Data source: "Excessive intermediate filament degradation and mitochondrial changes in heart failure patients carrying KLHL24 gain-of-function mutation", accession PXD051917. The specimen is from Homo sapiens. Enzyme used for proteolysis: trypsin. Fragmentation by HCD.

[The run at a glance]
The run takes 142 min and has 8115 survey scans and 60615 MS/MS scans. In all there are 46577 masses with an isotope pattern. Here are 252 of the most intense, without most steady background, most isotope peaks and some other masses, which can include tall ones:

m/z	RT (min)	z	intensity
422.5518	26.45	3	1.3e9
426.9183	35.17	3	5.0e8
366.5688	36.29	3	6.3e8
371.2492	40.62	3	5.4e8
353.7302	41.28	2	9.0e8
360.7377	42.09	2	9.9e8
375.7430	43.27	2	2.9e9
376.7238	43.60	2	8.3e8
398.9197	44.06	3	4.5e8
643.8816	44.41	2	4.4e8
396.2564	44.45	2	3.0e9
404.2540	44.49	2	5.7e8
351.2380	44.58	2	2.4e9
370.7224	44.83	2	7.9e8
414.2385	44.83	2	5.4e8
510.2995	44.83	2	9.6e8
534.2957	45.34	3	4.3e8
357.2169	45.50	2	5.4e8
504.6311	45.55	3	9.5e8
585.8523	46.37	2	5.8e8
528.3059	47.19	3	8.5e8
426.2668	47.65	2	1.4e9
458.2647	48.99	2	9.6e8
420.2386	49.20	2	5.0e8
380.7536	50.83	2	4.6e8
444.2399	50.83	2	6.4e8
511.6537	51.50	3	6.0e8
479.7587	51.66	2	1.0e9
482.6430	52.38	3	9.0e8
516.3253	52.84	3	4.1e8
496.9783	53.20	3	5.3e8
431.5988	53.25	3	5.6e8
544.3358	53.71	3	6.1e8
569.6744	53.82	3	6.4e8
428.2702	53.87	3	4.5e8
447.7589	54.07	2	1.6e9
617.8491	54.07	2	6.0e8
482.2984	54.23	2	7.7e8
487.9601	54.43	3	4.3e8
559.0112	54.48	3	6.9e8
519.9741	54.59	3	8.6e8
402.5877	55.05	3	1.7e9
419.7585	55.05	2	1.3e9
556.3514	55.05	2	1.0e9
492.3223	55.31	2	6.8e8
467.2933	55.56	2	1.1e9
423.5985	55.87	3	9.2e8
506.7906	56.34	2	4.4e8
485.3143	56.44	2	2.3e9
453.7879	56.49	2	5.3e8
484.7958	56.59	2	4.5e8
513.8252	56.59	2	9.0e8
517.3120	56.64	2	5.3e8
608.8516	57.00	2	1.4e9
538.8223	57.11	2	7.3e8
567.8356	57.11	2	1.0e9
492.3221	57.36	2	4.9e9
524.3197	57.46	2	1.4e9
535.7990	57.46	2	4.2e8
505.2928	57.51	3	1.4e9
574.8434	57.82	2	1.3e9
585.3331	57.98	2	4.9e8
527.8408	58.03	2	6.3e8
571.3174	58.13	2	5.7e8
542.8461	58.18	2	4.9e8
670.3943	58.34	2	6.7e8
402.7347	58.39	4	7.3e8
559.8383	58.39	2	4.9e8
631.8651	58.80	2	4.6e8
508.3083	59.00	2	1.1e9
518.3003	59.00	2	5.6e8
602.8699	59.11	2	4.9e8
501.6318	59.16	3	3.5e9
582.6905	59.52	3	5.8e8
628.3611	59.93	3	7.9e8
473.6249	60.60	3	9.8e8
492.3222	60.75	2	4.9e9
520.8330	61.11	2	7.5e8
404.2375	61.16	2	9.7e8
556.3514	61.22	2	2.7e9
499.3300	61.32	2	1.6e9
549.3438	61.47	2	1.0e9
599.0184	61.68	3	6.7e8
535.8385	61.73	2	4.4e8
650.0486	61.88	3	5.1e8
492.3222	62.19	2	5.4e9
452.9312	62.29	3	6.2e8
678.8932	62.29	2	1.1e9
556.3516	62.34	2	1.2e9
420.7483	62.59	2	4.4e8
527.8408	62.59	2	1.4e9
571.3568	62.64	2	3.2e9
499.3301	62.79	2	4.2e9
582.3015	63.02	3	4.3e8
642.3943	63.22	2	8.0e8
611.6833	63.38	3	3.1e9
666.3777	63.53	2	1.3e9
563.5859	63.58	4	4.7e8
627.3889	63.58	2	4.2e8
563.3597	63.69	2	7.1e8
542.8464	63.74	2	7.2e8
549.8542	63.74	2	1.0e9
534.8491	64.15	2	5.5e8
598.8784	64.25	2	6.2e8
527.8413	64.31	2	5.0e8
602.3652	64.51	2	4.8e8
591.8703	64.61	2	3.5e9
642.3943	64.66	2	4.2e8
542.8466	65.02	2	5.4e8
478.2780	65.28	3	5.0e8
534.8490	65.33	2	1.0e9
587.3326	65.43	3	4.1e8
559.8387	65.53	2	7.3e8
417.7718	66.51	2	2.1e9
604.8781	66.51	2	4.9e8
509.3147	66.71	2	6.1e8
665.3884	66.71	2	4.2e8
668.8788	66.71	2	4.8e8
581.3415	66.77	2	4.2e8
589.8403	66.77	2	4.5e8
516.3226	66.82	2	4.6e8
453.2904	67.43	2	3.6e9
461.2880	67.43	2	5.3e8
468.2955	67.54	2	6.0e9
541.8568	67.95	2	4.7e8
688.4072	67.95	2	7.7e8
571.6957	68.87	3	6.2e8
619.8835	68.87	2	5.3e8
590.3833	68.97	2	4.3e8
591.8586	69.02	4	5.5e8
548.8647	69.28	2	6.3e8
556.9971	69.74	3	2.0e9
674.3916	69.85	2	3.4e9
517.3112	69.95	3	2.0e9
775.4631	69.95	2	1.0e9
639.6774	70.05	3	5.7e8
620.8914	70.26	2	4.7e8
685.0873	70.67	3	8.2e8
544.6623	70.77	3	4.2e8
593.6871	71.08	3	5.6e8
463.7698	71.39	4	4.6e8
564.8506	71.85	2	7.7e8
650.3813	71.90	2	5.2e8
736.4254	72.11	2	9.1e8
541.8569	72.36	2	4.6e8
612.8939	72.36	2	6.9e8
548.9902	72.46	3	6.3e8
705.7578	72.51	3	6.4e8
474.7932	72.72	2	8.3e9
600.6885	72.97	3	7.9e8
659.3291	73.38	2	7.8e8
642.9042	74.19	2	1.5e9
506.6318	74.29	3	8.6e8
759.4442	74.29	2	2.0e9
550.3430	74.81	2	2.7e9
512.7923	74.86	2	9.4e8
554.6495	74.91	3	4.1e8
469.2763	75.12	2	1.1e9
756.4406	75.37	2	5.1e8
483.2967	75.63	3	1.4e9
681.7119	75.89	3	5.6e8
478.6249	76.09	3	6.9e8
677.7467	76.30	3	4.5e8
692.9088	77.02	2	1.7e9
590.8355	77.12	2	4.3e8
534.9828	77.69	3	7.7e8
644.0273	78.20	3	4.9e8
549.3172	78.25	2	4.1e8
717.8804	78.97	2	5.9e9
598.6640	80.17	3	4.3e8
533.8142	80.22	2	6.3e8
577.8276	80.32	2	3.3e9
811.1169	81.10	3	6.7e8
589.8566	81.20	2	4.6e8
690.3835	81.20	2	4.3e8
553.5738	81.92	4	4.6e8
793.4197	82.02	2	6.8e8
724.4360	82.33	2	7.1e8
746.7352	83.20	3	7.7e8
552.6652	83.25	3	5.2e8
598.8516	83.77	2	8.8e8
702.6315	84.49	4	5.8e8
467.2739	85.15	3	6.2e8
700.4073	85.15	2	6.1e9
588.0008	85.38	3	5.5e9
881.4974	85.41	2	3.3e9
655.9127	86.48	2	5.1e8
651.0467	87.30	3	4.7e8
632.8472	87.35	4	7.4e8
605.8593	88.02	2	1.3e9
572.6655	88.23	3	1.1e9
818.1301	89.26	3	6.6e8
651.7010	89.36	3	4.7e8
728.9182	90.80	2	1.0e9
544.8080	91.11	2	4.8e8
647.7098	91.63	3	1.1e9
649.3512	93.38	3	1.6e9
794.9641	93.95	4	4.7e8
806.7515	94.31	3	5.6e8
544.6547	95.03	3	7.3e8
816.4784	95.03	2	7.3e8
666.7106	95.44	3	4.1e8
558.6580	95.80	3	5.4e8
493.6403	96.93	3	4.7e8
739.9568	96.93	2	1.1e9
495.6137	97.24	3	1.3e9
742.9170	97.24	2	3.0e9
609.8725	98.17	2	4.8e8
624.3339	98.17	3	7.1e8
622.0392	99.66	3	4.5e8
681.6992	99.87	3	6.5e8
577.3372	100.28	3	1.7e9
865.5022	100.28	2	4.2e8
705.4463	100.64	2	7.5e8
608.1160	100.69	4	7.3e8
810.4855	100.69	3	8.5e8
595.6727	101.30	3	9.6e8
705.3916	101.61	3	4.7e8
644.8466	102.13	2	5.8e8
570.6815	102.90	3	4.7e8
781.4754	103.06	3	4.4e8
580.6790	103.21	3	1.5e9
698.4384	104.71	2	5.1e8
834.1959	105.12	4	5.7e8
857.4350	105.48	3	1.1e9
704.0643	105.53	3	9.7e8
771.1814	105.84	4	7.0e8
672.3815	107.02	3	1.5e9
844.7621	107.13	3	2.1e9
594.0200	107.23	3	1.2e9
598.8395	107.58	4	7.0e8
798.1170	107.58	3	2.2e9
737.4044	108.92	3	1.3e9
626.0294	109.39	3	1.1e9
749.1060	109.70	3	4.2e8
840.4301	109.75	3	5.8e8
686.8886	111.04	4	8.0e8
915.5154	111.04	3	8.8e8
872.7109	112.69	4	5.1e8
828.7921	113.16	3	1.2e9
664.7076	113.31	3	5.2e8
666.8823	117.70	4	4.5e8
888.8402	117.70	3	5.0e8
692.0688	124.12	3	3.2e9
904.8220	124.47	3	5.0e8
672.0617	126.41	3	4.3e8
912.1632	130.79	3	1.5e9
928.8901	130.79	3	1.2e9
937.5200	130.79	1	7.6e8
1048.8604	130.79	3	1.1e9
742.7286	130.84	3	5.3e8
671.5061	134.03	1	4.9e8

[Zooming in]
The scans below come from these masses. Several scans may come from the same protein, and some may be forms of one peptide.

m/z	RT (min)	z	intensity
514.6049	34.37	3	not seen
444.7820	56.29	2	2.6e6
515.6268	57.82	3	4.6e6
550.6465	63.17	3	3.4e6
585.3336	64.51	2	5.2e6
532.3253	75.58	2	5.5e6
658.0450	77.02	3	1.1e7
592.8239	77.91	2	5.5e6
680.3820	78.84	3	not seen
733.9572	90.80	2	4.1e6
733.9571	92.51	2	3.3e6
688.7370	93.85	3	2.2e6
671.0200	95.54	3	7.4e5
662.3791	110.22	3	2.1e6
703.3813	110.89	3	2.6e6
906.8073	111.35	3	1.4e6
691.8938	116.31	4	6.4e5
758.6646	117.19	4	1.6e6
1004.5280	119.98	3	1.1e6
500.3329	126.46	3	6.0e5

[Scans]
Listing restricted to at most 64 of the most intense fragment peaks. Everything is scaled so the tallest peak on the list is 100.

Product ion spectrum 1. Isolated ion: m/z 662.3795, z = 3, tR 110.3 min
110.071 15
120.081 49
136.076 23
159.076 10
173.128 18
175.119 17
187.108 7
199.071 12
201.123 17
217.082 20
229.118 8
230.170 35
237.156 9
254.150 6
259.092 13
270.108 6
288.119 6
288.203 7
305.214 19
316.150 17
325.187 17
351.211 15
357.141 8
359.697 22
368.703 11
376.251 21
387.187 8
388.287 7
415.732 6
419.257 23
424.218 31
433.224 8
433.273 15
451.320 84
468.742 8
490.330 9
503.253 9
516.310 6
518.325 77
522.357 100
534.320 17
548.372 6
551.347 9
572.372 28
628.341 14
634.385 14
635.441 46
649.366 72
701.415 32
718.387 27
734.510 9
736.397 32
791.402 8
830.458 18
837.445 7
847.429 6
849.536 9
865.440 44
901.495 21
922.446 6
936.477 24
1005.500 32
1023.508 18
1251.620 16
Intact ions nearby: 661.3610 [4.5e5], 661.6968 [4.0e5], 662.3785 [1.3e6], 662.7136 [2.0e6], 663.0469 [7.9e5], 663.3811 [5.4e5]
Labelled peaks: 451.320 (y1) | 522.357 (y2) | 635.441 (y3) | 734.510 (y4) | 849.536 (y5) | 419.257 (b1) | 518.325 (b2) | 649.366 (b3) | 736.397 (b4) | 865.440 (b5) | 936.477 (b6) | 1023.508 (b7) | 1251.620 (b9) | 718.387 (b4-H2O) | 847.429 (b5-H2O) | 1005.500 (b7-H2O) | 490.330 (a2) | 837.445 (a5) | 159.076 (internal AS) | 173.128 (internal SL-CO) | 199.071 (internal SE-H2O) | 201.123 (internal SL) | 217.082 (internal SE) | 229.118 (internal LD) | 270.108 (internal SEA-H2O) | 288.119 (internal SEA) | 316.150 (internal SLD) | 387.187 (internal ASLD) | 305.214 (intact tag)
Suggested sequence: (tmtpro)-NVMSEASLDVLAK(tmtpro)
Confidence in the match: high, 99%
Competing matches: none
From: Microtubule-associated tumor suppressor candidate 2 (MTUS2, Q5JR59)

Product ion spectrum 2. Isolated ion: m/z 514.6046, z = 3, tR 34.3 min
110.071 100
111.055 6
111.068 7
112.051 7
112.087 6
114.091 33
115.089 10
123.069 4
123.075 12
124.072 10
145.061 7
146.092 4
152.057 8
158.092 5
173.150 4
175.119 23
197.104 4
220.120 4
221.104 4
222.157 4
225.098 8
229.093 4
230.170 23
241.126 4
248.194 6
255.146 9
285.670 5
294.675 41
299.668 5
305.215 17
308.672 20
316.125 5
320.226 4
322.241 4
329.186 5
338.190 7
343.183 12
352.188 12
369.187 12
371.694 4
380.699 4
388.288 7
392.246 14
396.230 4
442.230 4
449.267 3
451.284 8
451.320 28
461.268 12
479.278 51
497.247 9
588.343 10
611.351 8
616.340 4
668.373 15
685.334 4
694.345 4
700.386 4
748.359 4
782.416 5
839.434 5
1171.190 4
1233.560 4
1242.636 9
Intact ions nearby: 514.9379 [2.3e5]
Labelled peaks: 451.320 (y1) | 611.351 (y2) | 668.373 (y3) | 782.416 (y4) | 839.434 (y5) | 392.246 (b1) | 479.278 (b2) | 616.340 (b3) | 308.672 (b3^2) | 352.188 (b4^2) | 380.699 (b5^2) | 461.268 (b2-H2O) | 299.668 (b3-H2O^2) | 343.183 (b4-H2O^2) | 371.694 (b5-H2O^2) | 451.284 (a2) | 588.343 (a3) | 145.061 (internal SG) | 197.104 (internal SH-CO) | 225.098 (internal SH) | 229.093 (internal GNG) | 316.125 (internal SGNG) | 110.071 (imm H) | 305.215 (intact tag)
Suggested sequence: (tmtpro)-SSHSGNGC(cam)K(tmtpro)
Confidence in the match: high, 99%
Competing matches: none
From: Lathosterol oxidase (SC5D, O75845)

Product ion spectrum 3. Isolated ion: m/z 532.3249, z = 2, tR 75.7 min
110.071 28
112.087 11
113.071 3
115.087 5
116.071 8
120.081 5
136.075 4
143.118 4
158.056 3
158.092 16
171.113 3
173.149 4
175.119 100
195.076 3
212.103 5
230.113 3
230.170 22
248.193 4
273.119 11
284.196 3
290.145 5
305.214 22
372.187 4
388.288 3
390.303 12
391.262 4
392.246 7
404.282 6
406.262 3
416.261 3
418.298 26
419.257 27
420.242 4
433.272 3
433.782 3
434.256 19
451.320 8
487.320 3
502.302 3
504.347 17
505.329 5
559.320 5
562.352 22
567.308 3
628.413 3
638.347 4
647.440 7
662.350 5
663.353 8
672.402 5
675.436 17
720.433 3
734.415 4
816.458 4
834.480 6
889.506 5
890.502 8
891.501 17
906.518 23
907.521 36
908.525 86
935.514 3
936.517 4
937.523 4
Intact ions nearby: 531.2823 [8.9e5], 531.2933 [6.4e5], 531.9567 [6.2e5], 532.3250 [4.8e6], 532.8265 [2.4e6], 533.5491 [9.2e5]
Labelled peaks: 175.119 (y1) | 290.145 (y2) | 502.302 (y4) | 559.320 (y5) | 672.402 (y6) | 392.246 (b1) | 505.329 (b2) | 562.352 (b3) | 675.436 (b4) | 158.092 (y1-NH3) | 273.119 (y2-NH3) | 372.187 (y3-NH3) | 487.320 (b2-H2O) | 647.440 (a4) | 284.196 (internal LGL) | 112.087 (imm R-NH3) | 305.214 (intact tag)
Suggested sequence: (tmtpro)-SLGLVDR
Confidence in the match: high, 99%
Competing matches: none
From: ATP-dependent RNA helicase DHX30 (DHX30, Q7L2E3)

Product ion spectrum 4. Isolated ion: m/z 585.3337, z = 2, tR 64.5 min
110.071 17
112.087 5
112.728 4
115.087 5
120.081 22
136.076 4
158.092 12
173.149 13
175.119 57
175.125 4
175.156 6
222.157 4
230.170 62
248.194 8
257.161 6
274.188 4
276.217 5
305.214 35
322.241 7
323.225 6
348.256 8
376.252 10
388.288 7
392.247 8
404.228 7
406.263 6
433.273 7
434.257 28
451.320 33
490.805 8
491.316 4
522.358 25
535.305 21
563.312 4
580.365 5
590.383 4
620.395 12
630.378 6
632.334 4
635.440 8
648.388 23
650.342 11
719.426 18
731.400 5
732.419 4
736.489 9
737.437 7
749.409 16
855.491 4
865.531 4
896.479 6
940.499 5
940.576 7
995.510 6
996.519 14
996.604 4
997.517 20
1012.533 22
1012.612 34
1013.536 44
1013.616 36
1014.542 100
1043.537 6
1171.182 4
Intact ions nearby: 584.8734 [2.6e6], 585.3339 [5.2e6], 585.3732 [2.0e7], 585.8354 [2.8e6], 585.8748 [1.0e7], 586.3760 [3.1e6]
Labelled peaks: 175.119 (y1) | 274.188 (y2) | 392.247 (b1) | 563.312 (b3) | 650.342 (b4) | 749.409 (b5) | 896.479 (b6) | 158.092 (y1-NH3) | 257.161 (y2-NH3) | 404.228 (y3-NH3) | 632.334 (b4-H2O) | 731.400 (b5-H2O) | 112.087 (imm R-NH3) | 120.081 (imm F) | 305.214 (intact tag)
Suggested sequence: (tmtpro)-SNGSVFVR
Confidence in the match: high, 99%
Competing matches: none
From: ATP-dependent RNA helicase DHX30 (DHX30, Q7L2E3)

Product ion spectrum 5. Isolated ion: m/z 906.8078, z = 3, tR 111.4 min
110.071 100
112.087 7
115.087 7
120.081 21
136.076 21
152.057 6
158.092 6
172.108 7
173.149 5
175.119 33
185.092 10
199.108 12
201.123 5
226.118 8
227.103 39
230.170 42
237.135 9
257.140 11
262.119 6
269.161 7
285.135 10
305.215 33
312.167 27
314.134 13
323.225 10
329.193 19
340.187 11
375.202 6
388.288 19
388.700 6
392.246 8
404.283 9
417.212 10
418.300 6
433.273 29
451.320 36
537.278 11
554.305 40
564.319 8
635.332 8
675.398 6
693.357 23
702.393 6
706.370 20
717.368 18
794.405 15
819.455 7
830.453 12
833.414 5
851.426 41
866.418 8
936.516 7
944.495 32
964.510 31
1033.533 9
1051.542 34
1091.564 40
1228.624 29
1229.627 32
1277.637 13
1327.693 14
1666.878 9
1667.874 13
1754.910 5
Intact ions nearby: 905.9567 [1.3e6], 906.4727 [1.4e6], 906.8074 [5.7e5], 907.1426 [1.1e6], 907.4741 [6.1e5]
Labelled peaks: 175.119 (y1) | 329.193 (y3) | 554.305 (y5) | 717.368 (y6) | 830.453 (y7) | 944.495 (y8) | 1091.564 (y9) | 1228.624 (y10) | 1327.693 (y11) | 1666.878 (y14) | 433.273 (b1) | 564.319 (b2) | 693.357 (b3) | 794.405 (b4) | 851.426 (b5) | 964.510 (b6) | 1051.542 (b7) | 1277.637 (b9) | 158.092 (y1-NH3) | 312.167 (y3-NH3) | 537.278 (y5-NH3) | 833.414 (b5-H2O) | 1033.533 (b7-H2O) | 936.516 (a6) | 185.092 (internal SP) | 199.108 (internal PE-CO) | 201.123 (internal LS) | 226.118 (internal PQ) | 227.103 (internal PE) | 237.135 (internal VH) | 257.140 (internal HF-CO) | 262.119 (internal FN) | 285.135 (internal HF) | 314.134 (internal SPE) | 340.187 (internal PEI) | 375.202 (internal FNL) | 110.071 (imm H) | 112.087 (imm R-NH3) | 120.081 (imm F) | 136.076 (imm Y) | 305.215 (intact tag) | 1229.627 (y10 isotope) | 1667.874 (y14 isotope)
Suggested sequence: (tmtpro)-QMETGLSPEIVHFNLYPQPGR at M+1
Confidence in the match: high, 99%
Competing matches: none
From: Endoplasmic reticulum mannosyl-oligosaccharide 1,2-alpha-mannosidase (MAN1B1, Q9UKM7)

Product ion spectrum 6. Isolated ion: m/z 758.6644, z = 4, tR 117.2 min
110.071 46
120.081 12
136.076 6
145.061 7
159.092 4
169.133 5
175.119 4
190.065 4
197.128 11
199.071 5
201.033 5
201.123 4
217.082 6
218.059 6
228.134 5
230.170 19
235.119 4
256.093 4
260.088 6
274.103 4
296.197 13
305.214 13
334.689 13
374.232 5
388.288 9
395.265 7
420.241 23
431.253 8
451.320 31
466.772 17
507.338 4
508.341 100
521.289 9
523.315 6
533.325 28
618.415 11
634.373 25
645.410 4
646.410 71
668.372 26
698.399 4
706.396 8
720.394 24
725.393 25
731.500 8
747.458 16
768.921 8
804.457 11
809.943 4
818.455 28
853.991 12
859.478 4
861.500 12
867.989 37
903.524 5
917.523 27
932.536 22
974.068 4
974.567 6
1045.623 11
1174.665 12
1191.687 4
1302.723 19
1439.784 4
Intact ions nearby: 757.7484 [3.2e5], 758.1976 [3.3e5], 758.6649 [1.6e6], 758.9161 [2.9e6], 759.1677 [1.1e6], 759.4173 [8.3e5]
Labelled peaks: 451.320 (y1) | 508.341 (y2) | 668.372 (y3) | 334.689 (y3^2) | 725.393 (y4) | 420.241 (b1) | 521.289 (b2) | 634.373 (b3) | 747.458 (b4) | 861.500 (b5) | 932.536 (b6) | 1045.623 (b7) | 1174.665 (b8) | 1302.723 (b9) | 1439.784 (b10) | 720.394 (b10^2) | 768.921 (b11^2) | 818.455 (b12^2) | 867.989 (b13^2) | 917.523 (b14^2) | 974.068 (b15^2) | 809.943 (b12-NH3^2) | 859.478 (b13-NH3^2) | 145.061 (internal SG) | 169.133 (internal PV-CO) | 190.065 (internal GC(cam)-CO) | 197.128 (internal PV) | 199.071 (internal DT-H2O) | 201.123 (internal IS) | 217.082 (internal DT) | 218.059 (internal GC(cam)) | 228.134 (internal LN) | 235.119 (internal HP) | 256.093 (internal GDT-H2O) | 260.088 (internal SGD) | 274.103 (internal GDT) | 296.197 (internal PVV) | 395.265 (internal PVVV) | 110.071 (imm H) | 305.214 (intact tag) | 974.567 (b15^2 isotope)
Suggested sequence: (tmtpro)-DTILNAIEQHPVVVISGDTGC(cam)GK(tmtpro)
Confidence in the match: high, 99%
Competing matches: none
From: ATP-dependent RNA helicase DHX30 (DHX30, Q7L2E3)

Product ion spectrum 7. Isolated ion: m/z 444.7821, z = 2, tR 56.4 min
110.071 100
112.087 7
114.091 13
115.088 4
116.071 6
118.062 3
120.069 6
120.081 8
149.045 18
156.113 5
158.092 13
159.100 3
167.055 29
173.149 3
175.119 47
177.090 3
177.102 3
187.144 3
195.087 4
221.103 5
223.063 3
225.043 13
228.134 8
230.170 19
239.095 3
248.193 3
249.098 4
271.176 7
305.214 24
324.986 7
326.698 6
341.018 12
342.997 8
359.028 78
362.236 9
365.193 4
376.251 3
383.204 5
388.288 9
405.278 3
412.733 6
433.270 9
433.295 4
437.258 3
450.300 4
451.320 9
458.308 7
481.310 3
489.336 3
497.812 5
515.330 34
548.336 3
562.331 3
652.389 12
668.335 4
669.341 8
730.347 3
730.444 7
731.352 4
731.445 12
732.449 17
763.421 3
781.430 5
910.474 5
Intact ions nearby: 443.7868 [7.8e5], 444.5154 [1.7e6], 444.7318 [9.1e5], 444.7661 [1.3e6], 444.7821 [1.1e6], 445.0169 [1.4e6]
Labelled peaks: none made
Suggested sequence: unidentified
Seems to contain ions of: (tmtpro)-GAK(tmtpro)EEHGGLIR, charge 4, m/z 444.52; its peaks: 175.119 (y1) | 433.270 (b2) | 458.308 (y4) | 515.330 (y5) | 652.389 (y6) | 781.430 (y7) | 910.474 (y8)

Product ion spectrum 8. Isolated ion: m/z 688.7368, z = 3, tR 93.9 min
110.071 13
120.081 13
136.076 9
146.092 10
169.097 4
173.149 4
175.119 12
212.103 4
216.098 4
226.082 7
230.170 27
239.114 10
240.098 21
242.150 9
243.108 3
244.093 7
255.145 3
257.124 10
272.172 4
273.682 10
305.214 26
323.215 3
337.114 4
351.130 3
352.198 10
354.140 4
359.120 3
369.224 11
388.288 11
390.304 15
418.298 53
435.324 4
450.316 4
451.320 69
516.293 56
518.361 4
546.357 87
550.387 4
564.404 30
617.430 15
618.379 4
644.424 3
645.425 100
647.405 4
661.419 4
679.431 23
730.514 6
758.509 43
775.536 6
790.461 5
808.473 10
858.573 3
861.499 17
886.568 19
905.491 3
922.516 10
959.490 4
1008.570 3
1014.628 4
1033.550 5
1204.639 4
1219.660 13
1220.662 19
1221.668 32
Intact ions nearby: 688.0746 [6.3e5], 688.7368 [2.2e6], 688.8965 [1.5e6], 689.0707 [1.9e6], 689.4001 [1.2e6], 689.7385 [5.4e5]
Labelled peaks: 451.320 (y1) | 564.404 (y2) | 679.431 (y3) | 808.473 (y4) | 922.516 (y5) | 418.298 (b1) | 546.357 (b2) | 645.425 (b3) | 758.509 (b4) | 886.568 (b5) | 1014.628 (b6) | 661.419 (y3-H2O) | 790.461 (y4-H2O) | 905.491 (y5-NH3) | 1033.550 (y6-NH3) | 390.304 (a1) | 518.361 (a2) | 617.430 (a3) | 730.514 (a4) | 858.573 (a5) | 216.098 (internal NE-CO) | 226.082 (internal NE-H2O) | 242.150 (internal LQ) | 243.108 (internal QN) | 244.093 (internal NE) | 257.124 (internal QQ) | 359.120 (internal NED) | 305.214 (intact tag)
Suggested sequence: (tmtpro)-IQVLQQQNEDLK(tmtpro)
Confidence in the match: high, 99%
Competing matches: none
From: Microtubule-associated tumor suppressor candidate 2 (MTUS2, Q5JR59)
Another precursor seems to contribute: (tmtpro)-ITQVDFPPR, charge 2, m/z 688.90; its peaks: 175.119 (y1) | 272.172 (y2) | 369.224 (y3) | 516.293 (y4) | 647.405 (b3) | 861.499 (b5) | 959.490 (y8) | 1008.570 (b6)

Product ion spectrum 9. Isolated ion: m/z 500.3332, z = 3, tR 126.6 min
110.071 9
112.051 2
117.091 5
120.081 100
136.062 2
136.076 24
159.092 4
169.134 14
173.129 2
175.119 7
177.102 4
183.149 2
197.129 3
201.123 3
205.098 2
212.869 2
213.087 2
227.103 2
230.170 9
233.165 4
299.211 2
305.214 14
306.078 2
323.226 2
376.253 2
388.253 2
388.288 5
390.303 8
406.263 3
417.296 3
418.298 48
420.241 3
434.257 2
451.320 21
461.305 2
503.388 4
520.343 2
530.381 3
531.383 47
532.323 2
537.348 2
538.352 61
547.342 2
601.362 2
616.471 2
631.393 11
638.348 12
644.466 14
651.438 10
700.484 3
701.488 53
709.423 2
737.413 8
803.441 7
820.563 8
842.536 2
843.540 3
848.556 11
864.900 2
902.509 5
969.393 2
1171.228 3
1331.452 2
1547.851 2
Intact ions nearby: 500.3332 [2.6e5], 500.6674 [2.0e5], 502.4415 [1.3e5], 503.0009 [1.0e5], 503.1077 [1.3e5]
Labelled peaks: 451.320 (y1) | 538.352 (y2) | 651.438 (y3) | 418.298 (b1) | 531.383 (b2) | 644.466 (b3) | 701.488 (b4) | 848.556 (b5) | 520.343 (y2-H2O) | 390.303 (a1) | 503.388 (a2) | 616.471 (a3) | 820.563 (a5) | 173.129 (internal IS-CO) | 177.102 (internal GF-CO) | 201.123 (internal IS) | 205.098 (internal GF) | 120.081 (imm F) | 305.214 (intact tag)
Suggested sequence: (tmtpro)-LIIGFISK(tmtpro)
Confidence in the match: high, 99%
Competing matches: none
From: Signal transducer and activator of transcription 6 (STAT6, P42226)

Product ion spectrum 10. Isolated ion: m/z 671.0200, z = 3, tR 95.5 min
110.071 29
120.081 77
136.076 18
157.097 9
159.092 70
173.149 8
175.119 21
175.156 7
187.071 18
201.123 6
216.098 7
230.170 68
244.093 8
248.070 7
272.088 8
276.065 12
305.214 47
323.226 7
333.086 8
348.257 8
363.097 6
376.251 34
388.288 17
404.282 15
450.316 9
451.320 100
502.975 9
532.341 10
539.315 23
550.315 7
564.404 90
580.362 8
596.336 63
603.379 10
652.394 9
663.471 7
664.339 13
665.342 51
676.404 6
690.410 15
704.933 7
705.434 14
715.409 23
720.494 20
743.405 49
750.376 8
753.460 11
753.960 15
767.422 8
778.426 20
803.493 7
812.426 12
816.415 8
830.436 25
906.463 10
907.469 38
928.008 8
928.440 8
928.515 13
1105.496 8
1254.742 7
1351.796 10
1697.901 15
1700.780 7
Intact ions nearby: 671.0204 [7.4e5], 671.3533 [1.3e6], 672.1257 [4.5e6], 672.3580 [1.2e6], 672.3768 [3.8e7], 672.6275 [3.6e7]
Labelled peaks: 451.320 (y1) | 564.404 (y2) | 663.471 (y3) | 720.494 (y4) | 376.251 (b1) | 539.315 (b2) | 596.336 (b3) | 743.405 (b4) | 830.436 (b5) | 1105.496 (b7) | 812.426 (b5-H2O) | 348.257 (a1) | 715.409 (a4) | 665.342 (precursor-NH3^3) | 157.097 (internal GV) | 187.071 (internal GE) | 244.093 (internal GEG) | 248.070 (internal SC(cam)) | 276.065 (internal C(cam)D) | 333.086 (internal C(cam)DG) | 363.097 (internal SC(cam)D) | 120.081 (imm F) | 136.076 (imm Y) | 305.214 (intact tag)
Suggested sequence: (tmtpro)-AYGFSC(cam)DGEGVLK(tmtpro)
Confidence in the match: high, 99%
Competing matches: none
From: Protein C10 (C12orf57, Q99622)

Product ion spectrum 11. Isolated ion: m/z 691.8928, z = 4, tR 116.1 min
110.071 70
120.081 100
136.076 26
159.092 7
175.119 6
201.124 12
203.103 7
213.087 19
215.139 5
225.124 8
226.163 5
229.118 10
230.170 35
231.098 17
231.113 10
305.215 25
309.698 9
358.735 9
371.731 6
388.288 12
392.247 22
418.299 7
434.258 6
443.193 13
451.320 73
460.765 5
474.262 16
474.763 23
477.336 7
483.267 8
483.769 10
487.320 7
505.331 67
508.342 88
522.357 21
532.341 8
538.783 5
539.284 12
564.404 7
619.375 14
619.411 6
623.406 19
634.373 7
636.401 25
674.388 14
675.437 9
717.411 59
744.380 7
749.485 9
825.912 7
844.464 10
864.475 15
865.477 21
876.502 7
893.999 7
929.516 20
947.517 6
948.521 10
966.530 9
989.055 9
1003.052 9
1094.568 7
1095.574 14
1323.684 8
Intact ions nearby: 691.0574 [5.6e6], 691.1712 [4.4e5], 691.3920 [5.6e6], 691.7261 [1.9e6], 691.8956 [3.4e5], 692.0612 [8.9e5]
Labelled peaks: 451.320 (y1) | 226.163 (y1^2) | 522.357 (y2) | 623.406 (y3) | 434.258 (b1) | 634.373 (b3) | 876.502 (b5) | 844.464 (b12^2) | 893.999 (b13^2) | 929.516 (b14^2) | 1003.052 (b15^2) | 505.331 (y2-NH3) | 371.731 (y4-H2O^2) | 110.071 (imm H) | 120.081 (imm F) | 305.215 (intact tag)
Suggested sequence: (tmtpro)-ELSIELANIRDEVAFHTAK(tmtpro)
Confidence in the match: high, 99%
Competing matches: none
From: Microtubule-associated tumor suppressor candidate 2 (MTUS2, Q5JR59)

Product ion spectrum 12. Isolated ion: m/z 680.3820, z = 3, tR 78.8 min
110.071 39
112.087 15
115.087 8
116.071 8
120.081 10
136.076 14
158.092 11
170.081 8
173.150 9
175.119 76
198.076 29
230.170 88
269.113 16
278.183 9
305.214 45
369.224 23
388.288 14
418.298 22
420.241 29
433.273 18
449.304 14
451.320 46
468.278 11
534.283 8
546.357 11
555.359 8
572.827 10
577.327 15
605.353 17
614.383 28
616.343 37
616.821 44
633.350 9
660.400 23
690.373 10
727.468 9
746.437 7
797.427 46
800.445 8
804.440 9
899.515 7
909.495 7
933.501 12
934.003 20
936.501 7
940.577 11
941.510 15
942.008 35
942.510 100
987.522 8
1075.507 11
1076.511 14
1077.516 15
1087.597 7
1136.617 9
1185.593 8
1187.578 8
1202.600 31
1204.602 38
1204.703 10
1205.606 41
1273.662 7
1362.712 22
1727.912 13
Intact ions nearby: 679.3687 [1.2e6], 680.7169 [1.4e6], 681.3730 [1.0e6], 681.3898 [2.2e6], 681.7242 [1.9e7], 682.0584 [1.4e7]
Labelled peaks: 175.119 (y1) | 797.427 (y9) | 577.327 (y12^2) | 690.373 (y14^2) | 433.273 (b1) | 546.357 (b2) | 660.400 (b3) | 804.440 (b13^2) | 158.092 (y1-NH3) | 936.501 (y10-NH3) | 1136.617 (y12-NH3) | 1362.712 (y14-NH3) | 112.087 (imm R-NH3) | 305.214 (intact tag)
Suggested sequence: (tmtpro)-QLNPESIRPGGPGGLSR
Confidence in the match: fairly high, 90%
Competing matches: none
From: ATP-dependent RNA helicase DHX30 (DHX30, Q7L2E3)

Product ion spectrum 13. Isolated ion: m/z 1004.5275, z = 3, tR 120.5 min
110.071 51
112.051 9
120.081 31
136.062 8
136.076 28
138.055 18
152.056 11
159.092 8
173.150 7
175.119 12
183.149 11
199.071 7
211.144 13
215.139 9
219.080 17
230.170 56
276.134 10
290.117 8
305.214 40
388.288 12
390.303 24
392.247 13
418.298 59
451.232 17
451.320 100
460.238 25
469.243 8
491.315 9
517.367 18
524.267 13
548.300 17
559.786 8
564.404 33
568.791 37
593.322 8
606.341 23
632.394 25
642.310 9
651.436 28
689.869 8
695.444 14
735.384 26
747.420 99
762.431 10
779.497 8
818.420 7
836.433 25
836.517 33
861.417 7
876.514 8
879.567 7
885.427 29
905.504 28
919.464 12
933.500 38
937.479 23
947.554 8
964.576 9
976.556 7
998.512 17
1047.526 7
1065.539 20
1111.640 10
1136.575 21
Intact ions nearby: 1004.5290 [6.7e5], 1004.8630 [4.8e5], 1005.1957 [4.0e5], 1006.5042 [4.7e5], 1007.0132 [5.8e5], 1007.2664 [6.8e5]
Labelled peaks: 451.320 (y1) | 564.404 (y2) | 695.444 (y3) | 879.567 (y5) | 392.247 (b1) | 593.322 (b3) | 885.427 (b5) | 998.512 (b6) | 861.417 (b13^2) | 110.071 (imm H) | 120.081 (imm F) | 136.076 (imm Y) | 305.214 (intact tag)
Suggested sequence: (tmtpro)-SSNYEIITGHEEGYFTAIMLK(tmtpro)
Confidence in the match: fairly high, 90%
Competing matches: none
From: Tyrosyl-DNA phosphodiesterase 2 (TDP2, O95551)
Another precursor seems to contribute: (tmtpro)-SVDETTQAM(ox)AFDGIIFQGQSLK(tmtpro), charge 3, m/z 1004.19; its peaks: 491.315 (b2) | 606.341 (b3) | 651.436 (y3) | 735.384 (b4) | 779.497 (y4) | 836.433 (b5) | 836.517 (y5) | 937.479 (b6) | 964.576 (y6) | 1065.539 (b7) | 1111.640 (y7) | 1136.575 (b8)

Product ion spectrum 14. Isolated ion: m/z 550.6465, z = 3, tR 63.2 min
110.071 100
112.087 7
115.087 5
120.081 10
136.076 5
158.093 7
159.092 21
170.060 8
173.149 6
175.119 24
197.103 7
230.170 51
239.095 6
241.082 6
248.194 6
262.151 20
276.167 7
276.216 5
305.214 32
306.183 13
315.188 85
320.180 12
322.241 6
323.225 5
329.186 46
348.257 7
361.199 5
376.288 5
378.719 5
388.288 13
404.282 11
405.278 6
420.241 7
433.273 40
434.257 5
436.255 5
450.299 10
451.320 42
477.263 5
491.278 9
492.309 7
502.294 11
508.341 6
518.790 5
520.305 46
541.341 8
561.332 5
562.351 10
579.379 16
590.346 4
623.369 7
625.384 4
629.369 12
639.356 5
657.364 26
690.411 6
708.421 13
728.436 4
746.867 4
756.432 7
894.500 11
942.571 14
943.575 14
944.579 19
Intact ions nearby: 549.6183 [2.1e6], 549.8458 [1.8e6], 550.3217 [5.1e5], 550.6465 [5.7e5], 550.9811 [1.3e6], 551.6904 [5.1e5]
Labelled peaks: 451.320 (y1) | 579.379 (y2) | 708.421 (y3) | 894.500 (y4) | 433.273 (b1) | 520.305 (b2) | 657.364 (b3) | 329.186 (b3^2) | 756.432 (b4) | 378.719 (b4^2) | 562.351 (y2-NH3) | 690.411 (y3-H2O) | 502.294 (b2-H2O) | 639.356 (b3-H2O) | 320.180 (b3-H2O^2) | 405.278 (a1) | 492.309 (a2) | 629.369 (a3) | 728.436 (a4) | 110.071 (imm H) | 159.092 (imm W) | 305.214 (intact tag)
Suggested sequence: (tmtpro)-QSHVWEQK(tmtpro)
Confidence in the match: high, 99%
Competing matches: none
From: Protein phosphatase Slingshot homolog 3 (SSH3, Q8TE77)

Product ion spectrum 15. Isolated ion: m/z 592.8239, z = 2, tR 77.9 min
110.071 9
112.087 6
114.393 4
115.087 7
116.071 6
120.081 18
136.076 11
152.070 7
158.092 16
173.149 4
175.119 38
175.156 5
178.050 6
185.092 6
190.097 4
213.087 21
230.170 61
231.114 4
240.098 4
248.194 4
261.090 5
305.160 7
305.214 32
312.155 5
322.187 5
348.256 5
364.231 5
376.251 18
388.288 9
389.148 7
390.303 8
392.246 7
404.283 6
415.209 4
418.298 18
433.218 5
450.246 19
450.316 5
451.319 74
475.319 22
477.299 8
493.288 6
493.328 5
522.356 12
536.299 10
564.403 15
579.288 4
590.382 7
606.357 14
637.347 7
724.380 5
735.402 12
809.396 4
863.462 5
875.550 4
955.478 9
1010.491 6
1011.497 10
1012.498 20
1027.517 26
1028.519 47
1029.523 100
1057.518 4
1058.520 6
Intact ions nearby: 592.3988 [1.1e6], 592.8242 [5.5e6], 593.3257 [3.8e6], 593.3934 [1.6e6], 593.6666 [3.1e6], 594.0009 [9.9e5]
Labelled peaks: 175.119 (y1) | 322.187 (y2) | 450.246 (y3) | 579.288 (y4) | 809.396 (y6) | 376.251 (b1) | 475.319 (b2) | 606.357 (b3) | 735.402 (b4) | 863.462 (b5) | 158.092 (y1-NH3) | 305.160 (y2-NH3) | 433.218 (y3-NH3) | 348.256 (a1) | 389.148 (internal MEQ) | 112.087 (imm R-NH3) | 120.081 (imm F) | 305.214 (intact tag)
Suggested sequence: (tmtpro)-AVMEQFR
Confidence in the match: high, 99%
Competing matches: none
From: Signal transducer and activator of transcription 6 (STAT6, P42226)

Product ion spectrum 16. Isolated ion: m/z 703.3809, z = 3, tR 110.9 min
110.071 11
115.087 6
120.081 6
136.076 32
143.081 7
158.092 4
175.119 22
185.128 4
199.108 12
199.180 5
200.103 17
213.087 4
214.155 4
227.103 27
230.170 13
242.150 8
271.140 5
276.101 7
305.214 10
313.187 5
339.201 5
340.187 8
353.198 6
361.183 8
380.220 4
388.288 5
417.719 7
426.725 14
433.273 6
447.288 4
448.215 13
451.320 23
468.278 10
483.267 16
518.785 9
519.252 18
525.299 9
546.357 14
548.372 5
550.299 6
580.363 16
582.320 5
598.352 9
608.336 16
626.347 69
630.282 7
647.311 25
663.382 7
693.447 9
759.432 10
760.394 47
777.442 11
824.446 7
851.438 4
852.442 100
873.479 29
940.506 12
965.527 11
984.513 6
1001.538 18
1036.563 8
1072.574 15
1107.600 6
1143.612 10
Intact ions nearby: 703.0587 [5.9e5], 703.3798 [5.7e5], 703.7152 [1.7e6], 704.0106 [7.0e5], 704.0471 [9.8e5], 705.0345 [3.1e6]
Labelled peaks: 175.119 (y1) | 361.183 (y3) | 448.215 (y4) | 519.252 (y5) | 647.311 (y6) | 760.394 (y7) | 873.479 (y8) | 1001.538 (y9) | 1072.574 (y10) | 1143.612 (y11) | 468.278 (b1) | 525.299 (b2) | 626.347 (b3) | 852.442 (b5) | 965.527 (b6) | 1036.563 (b7) | 1107.600 (b8) | 158.092 (y1-NH3) | 630.282 (y6-NH3) | 984.513 (y9-NH3) | 608.336 (b3-H2O) | 598.352 (a3) | 824.446 (a5) | 115.087 (internal AA-CO) | 143.081 (internal AA) | 185.128 (internal LA) | 199.108 (internal TP) | 200.103 (internal AQ) | 214.155 (internal QI-CO) | 227.103 (internal PE) | 242.150 (internal QI) | 271.140 (internal AAQ) | 313.187 (internal AQI) | 340.187 (internal PEL) | 136.076 (imm Y) | 305.214 (intact tag)
Suggested sequence: (tmtpro)-YGTPELAAQIIQASGER
Confidence in the match: high, 99%
Competing matches: none
From: Ligand of Numb protein X 2 (LNX2, Q8N448)

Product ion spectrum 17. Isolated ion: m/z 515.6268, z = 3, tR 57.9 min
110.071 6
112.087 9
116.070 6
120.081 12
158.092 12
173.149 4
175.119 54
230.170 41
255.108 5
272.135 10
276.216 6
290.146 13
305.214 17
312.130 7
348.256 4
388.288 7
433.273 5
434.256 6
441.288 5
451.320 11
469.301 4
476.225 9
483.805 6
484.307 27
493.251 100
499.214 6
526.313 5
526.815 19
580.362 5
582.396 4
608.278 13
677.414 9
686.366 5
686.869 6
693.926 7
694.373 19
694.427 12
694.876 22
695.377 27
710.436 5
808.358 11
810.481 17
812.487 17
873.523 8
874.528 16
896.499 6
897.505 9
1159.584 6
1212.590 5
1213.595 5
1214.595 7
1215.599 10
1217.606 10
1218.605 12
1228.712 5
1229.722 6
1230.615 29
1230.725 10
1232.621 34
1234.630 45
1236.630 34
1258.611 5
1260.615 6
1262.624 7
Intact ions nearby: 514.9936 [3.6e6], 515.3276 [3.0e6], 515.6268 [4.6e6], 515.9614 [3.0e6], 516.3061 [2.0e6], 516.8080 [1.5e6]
Labelled peaks: 175.119 (y1) | 493.251 (y4) | 608.278 (y5) | 808.358 (y7) | 469.301 (b3^2) | 526.815 (b4^2) | 158.092 (y1-NH3) | 272.135 (y2-NH3) | 476.225 (y4-NH3) | 112.087 (imm R-NH3) | 120.081 (imm F) | 305.214 (intact tag)
Suggested sequence: (tmtpro)-K(tmtpro)AEDFGNR
Confidence in the match: high, 99%
Competing matches: none
From: Endoplasmic reticulum mannosyl-oligosaccharide 1,2-alpha-mannosidase (MAN1B1, Q9UKM7)

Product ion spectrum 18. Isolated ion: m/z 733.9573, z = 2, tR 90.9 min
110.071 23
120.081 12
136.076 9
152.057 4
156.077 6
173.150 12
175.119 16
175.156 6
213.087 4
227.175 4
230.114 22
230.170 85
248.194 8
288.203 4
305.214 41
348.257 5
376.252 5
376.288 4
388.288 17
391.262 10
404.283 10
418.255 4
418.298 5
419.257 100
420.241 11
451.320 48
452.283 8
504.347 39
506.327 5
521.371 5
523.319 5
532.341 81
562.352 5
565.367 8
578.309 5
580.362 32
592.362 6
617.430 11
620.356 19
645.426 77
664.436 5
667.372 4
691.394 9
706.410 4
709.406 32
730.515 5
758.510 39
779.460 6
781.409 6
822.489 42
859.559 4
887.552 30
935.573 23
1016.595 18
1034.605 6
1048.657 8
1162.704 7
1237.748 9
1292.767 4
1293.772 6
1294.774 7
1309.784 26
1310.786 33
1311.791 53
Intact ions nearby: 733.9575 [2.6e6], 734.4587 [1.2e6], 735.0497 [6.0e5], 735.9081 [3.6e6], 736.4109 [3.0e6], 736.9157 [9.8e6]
Labelled peaks: 451.320 (y1) | 580.362 (y2) | 709.406 (y3) | 822.489 (y4) | 935.573 (y5) | 1048.657 (y6) | 419.257 (b1) | 532.341 (b2) | 645.426 (b3) | 758.510 (b4) | 887.552 (b5) | 1016.595 (b6) | 562.352 (y2-H2O) | 691.394 (y3-H2O) | 391.262 (a1) | 504.347 (a2) | 617.430 (a3) | 730.515 (a4) | 859.559 (a5) | 227.175 (internal II) | 305.214 (intact tag)
Suggested sequence: (tmtpro)-NIILEEK(tmtpro)
Confidence in the match: low, 45%
Competing matches: (tmtpro)-NLILEEK(tmtpro), very low, 25%; (tmtpro)-NILLEEK(tmtpro), very low, 25%
From: Microtubule-associated tumor suppressor candidate 2 (MTUS2, Q5JR59) (or a close relative)

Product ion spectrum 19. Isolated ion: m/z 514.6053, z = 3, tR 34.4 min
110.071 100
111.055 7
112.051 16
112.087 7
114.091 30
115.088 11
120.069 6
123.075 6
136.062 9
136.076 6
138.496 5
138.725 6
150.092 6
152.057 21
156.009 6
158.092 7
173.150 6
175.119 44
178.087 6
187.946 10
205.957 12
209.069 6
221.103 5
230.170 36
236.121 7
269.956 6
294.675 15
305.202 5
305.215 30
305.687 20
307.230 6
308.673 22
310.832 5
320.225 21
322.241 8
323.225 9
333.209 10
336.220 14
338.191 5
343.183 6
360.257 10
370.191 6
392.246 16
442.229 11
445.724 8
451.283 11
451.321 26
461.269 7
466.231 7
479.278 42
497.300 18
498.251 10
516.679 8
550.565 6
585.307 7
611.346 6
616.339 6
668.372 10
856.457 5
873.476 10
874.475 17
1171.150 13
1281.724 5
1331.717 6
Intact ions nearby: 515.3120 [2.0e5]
The same precursor as scan 2 and at about the same time. The peaks in common include scan 2's b1, b2, b3, b3^2, y1, y2 and y3.
Labelled peaks: 451.321 (y1) | 611.346 (y2) | 668.372 (y3) | 392.246 (b1) | 479.278 (b2) | 616.339 (b3) | 308.673 (b3^2) | 466.231 (b7^2) | 461.269 (b2-H2O) | 343.183 (b4-H2O^2) | 451.283 (a2) | 110.071 (imm H) | 305.215 (intact tag)
Suggested sequence: (tmtpro)-SSHSGNGC(cam)K(tmtpro)
Confidence in the match: high, 98%
Competing matches: none
From: Lathosterol oxidase (SC5D, O75845)

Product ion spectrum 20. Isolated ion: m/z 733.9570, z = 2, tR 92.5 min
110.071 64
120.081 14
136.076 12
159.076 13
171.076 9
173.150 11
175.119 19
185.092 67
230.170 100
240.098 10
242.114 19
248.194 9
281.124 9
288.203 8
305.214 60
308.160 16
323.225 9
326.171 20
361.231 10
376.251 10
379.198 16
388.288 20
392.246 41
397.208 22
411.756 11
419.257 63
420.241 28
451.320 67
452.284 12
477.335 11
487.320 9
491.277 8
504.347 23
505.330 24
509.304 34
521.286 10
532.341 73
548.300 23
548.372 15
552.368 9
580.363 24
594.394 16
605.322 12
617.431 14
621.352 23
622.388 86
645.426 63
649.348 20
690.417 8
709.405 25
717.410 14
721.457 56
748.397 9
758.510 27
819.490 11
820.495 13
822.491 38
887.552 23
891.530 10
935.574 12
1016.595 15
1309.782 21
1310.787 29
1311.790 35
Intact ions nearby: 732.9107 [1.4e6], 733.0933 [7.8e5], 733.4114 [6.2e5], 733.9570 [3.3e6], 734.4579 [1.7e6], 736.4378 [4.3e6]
Labelled peaks: 451.320 (y1) | 580.363 (y2) | 709.405 (y3) | 822.491 (y4) | 935.574 (y5) | 419.257 (b1) | 532.341 (b2) | 645.426 (b3) | 758.510 (b4) | 887.552 (b5) | 1016.595 (b6) | 504.347 (a2) | 617.431 (a3) | 305.214 (intact tag)
Suggested sequence: (tmtpro)-NIILEEK(tmtpro)
Confidence in the match: low, 45%
Competing matches: (tmtpro)-NLILEEK(tmtpro), very low, 25%; (tmtpro)-NILLEEK(tmtpro), very low, 25%
From: Microtubule-associated tumor suppressor candidate 2 (MTUS2, Q5JR59) (or a close relative)

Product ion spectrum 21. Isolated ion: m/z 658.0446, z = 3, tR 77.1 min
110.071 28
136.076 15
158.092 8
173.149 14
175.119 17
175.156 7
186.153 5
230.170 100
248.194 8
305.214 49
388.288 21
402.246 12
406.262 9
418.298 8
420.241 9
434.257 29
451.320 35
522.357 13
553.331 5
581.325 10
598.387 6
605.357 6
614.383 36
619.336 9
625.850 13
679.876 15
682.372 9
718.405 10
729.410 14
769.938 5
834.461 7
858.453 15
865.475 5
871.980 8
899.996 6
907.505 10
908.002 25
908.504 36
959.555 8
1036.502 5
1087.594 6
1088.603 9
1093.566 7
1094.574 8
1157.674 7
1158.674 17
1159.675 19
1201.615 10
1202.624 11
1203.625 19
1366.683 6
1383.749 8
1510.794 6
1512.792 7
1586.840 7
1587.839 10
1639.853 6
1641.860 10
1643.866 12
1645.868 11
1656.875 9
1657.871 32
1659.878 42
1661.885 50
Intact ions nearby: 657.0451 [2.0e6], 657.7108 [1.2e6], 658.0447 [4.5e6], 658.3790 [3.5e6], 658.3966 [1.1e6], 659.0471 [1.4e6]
Labelled peaks: 451.320 (y1) | 614.383 (y2) | 729.410 (y3) | 858.453 (y4) | 769.938 (y7^2) | 434.257 (b1) | 581.325 (b2) | 682.372 (b3) | 679.876 (b6^2) | 406.262 (a1) | 553.331 (a2) | 136.076 (imm Y) | 305.214 (intact tag)
Suggested sequence: (tmtpro)-EFTK(tmtpro)EDYK(tmtpro)
Confidence in the match: high, 99%
Competing matches: none
From: UBX domain-containing protein 4 (UBXN4, Q92575)

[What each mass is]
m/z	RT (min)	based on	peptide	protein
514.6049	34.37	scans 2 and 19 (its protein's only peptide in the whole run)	(tmtpro)-SSHSGNGC(cam)K(tmtpro)	SC5D (rests on one peptide)
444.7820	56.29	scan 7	unknown	-
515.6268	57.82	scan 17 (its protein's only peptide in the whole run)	(tmtpro)-K(tmtpro)AEDFGNR	MAN1B1 (rests on one peptide)
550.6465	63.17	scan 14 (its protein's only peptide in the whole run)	(tmtpro)-QSHVWEQK(tmtpro)	SSH3 (rests on one peptide)
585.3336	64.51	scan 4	(tmtpro)-SNGSVFVR	DHX30
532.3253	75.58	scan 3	(tmtpro)-SLGLVDR	DHX30
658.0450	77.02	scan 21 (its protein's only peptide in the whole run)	(tmtpro)-EFTK(tmtpro)EDYK(tmtpro)	UBXN4 (rests on one peptide)
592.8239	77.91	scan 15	(tmtpro)-AVMEQFR	STAT6
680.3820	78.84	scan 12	(tmtpro)-QLNPESIRPGGPGGLSR	DHX30
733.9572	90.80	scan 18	(tmtpro)-NIILEEK(tmtpro) (I or L uncertain)	MTUS2 (or a close relative)
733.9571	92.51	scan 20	(tmtpro)-NIILEEK(tmtpro) (I or L uncertain)	MTUS2 (or a close relative)
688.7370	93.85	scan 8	(tmtpro)-IQVLQQQNEDLK(tmtpro)	MTUS2
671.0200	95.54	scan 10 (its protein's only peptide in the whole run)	(tmtpro)-AYGFSC(cam)DGEGVLK(tmtpro)	C12orf57 (rests on one peptide)
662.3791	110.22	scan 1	(tmtpro)-NVMSEASLDVLAK(tmtpro)	MTUS2
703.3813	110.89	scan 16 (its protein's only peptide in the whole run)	(tmtpro)-YGTPELAAQIIQASGER	LNX2 (rests on one peptide)
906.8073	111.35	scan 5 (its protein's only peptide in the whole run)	(tmtpro)-QMETGLSPEIVHFNLYPQPGR at M+1	MAN1B1 (rests on one peptide)
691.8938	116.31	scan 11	(tmtpro)-ELSIELANIRDEVAFHTAK(tmtpro)	MTUS2
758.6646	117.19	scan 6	(tmtpro)-DTILNAIEQHPVVVISGDTGC(cam)GK(tmtpro)	DHX30
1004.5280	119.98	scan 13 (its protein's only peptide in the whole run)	(tmtpro)-SSNYEIITGHEEGYFTAIMLK(tmtpro)	TDP2 (rests on one peptide)
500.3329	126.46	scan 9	(tmtpro)-LIIGFISK(tmtpro)	STAT6

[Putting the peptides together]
- Scans 1, 8, 11, 18 and 20: 4 peptides of Microtubule-associated tumor suppressor candidate 2 (MTUS2, Q5JR59). These scans cover residues 137-149, 1049-1067 and 1270-1288 of its 1369 residues. 1 of the peptides could also come from a close relative.
- Scans 3, 4, 6 and 12: 4 peptides of ATP-dependent RNA helicase DHX30 (DHX30, Q7L2E3). These scans cover residues 167-183, 314-320, 441-463 and 1082-1089 of its 1194 residues.
- Scans 5 and 17: 2 peptides of Endoplasmic reticulum mannosyl-oligosaccharide 1,2-alpha-mannosidase (MAN1B1, Q9UKM7). These scans cover residues 354-361 and 562-582 of its 699 residues.
- Scans 9 and 15: 2 peptides of Signal transducer and activator of transcription 6 (STAT6, P42226). These scans cover residues 109-115 and 537-544 of its 847 residues.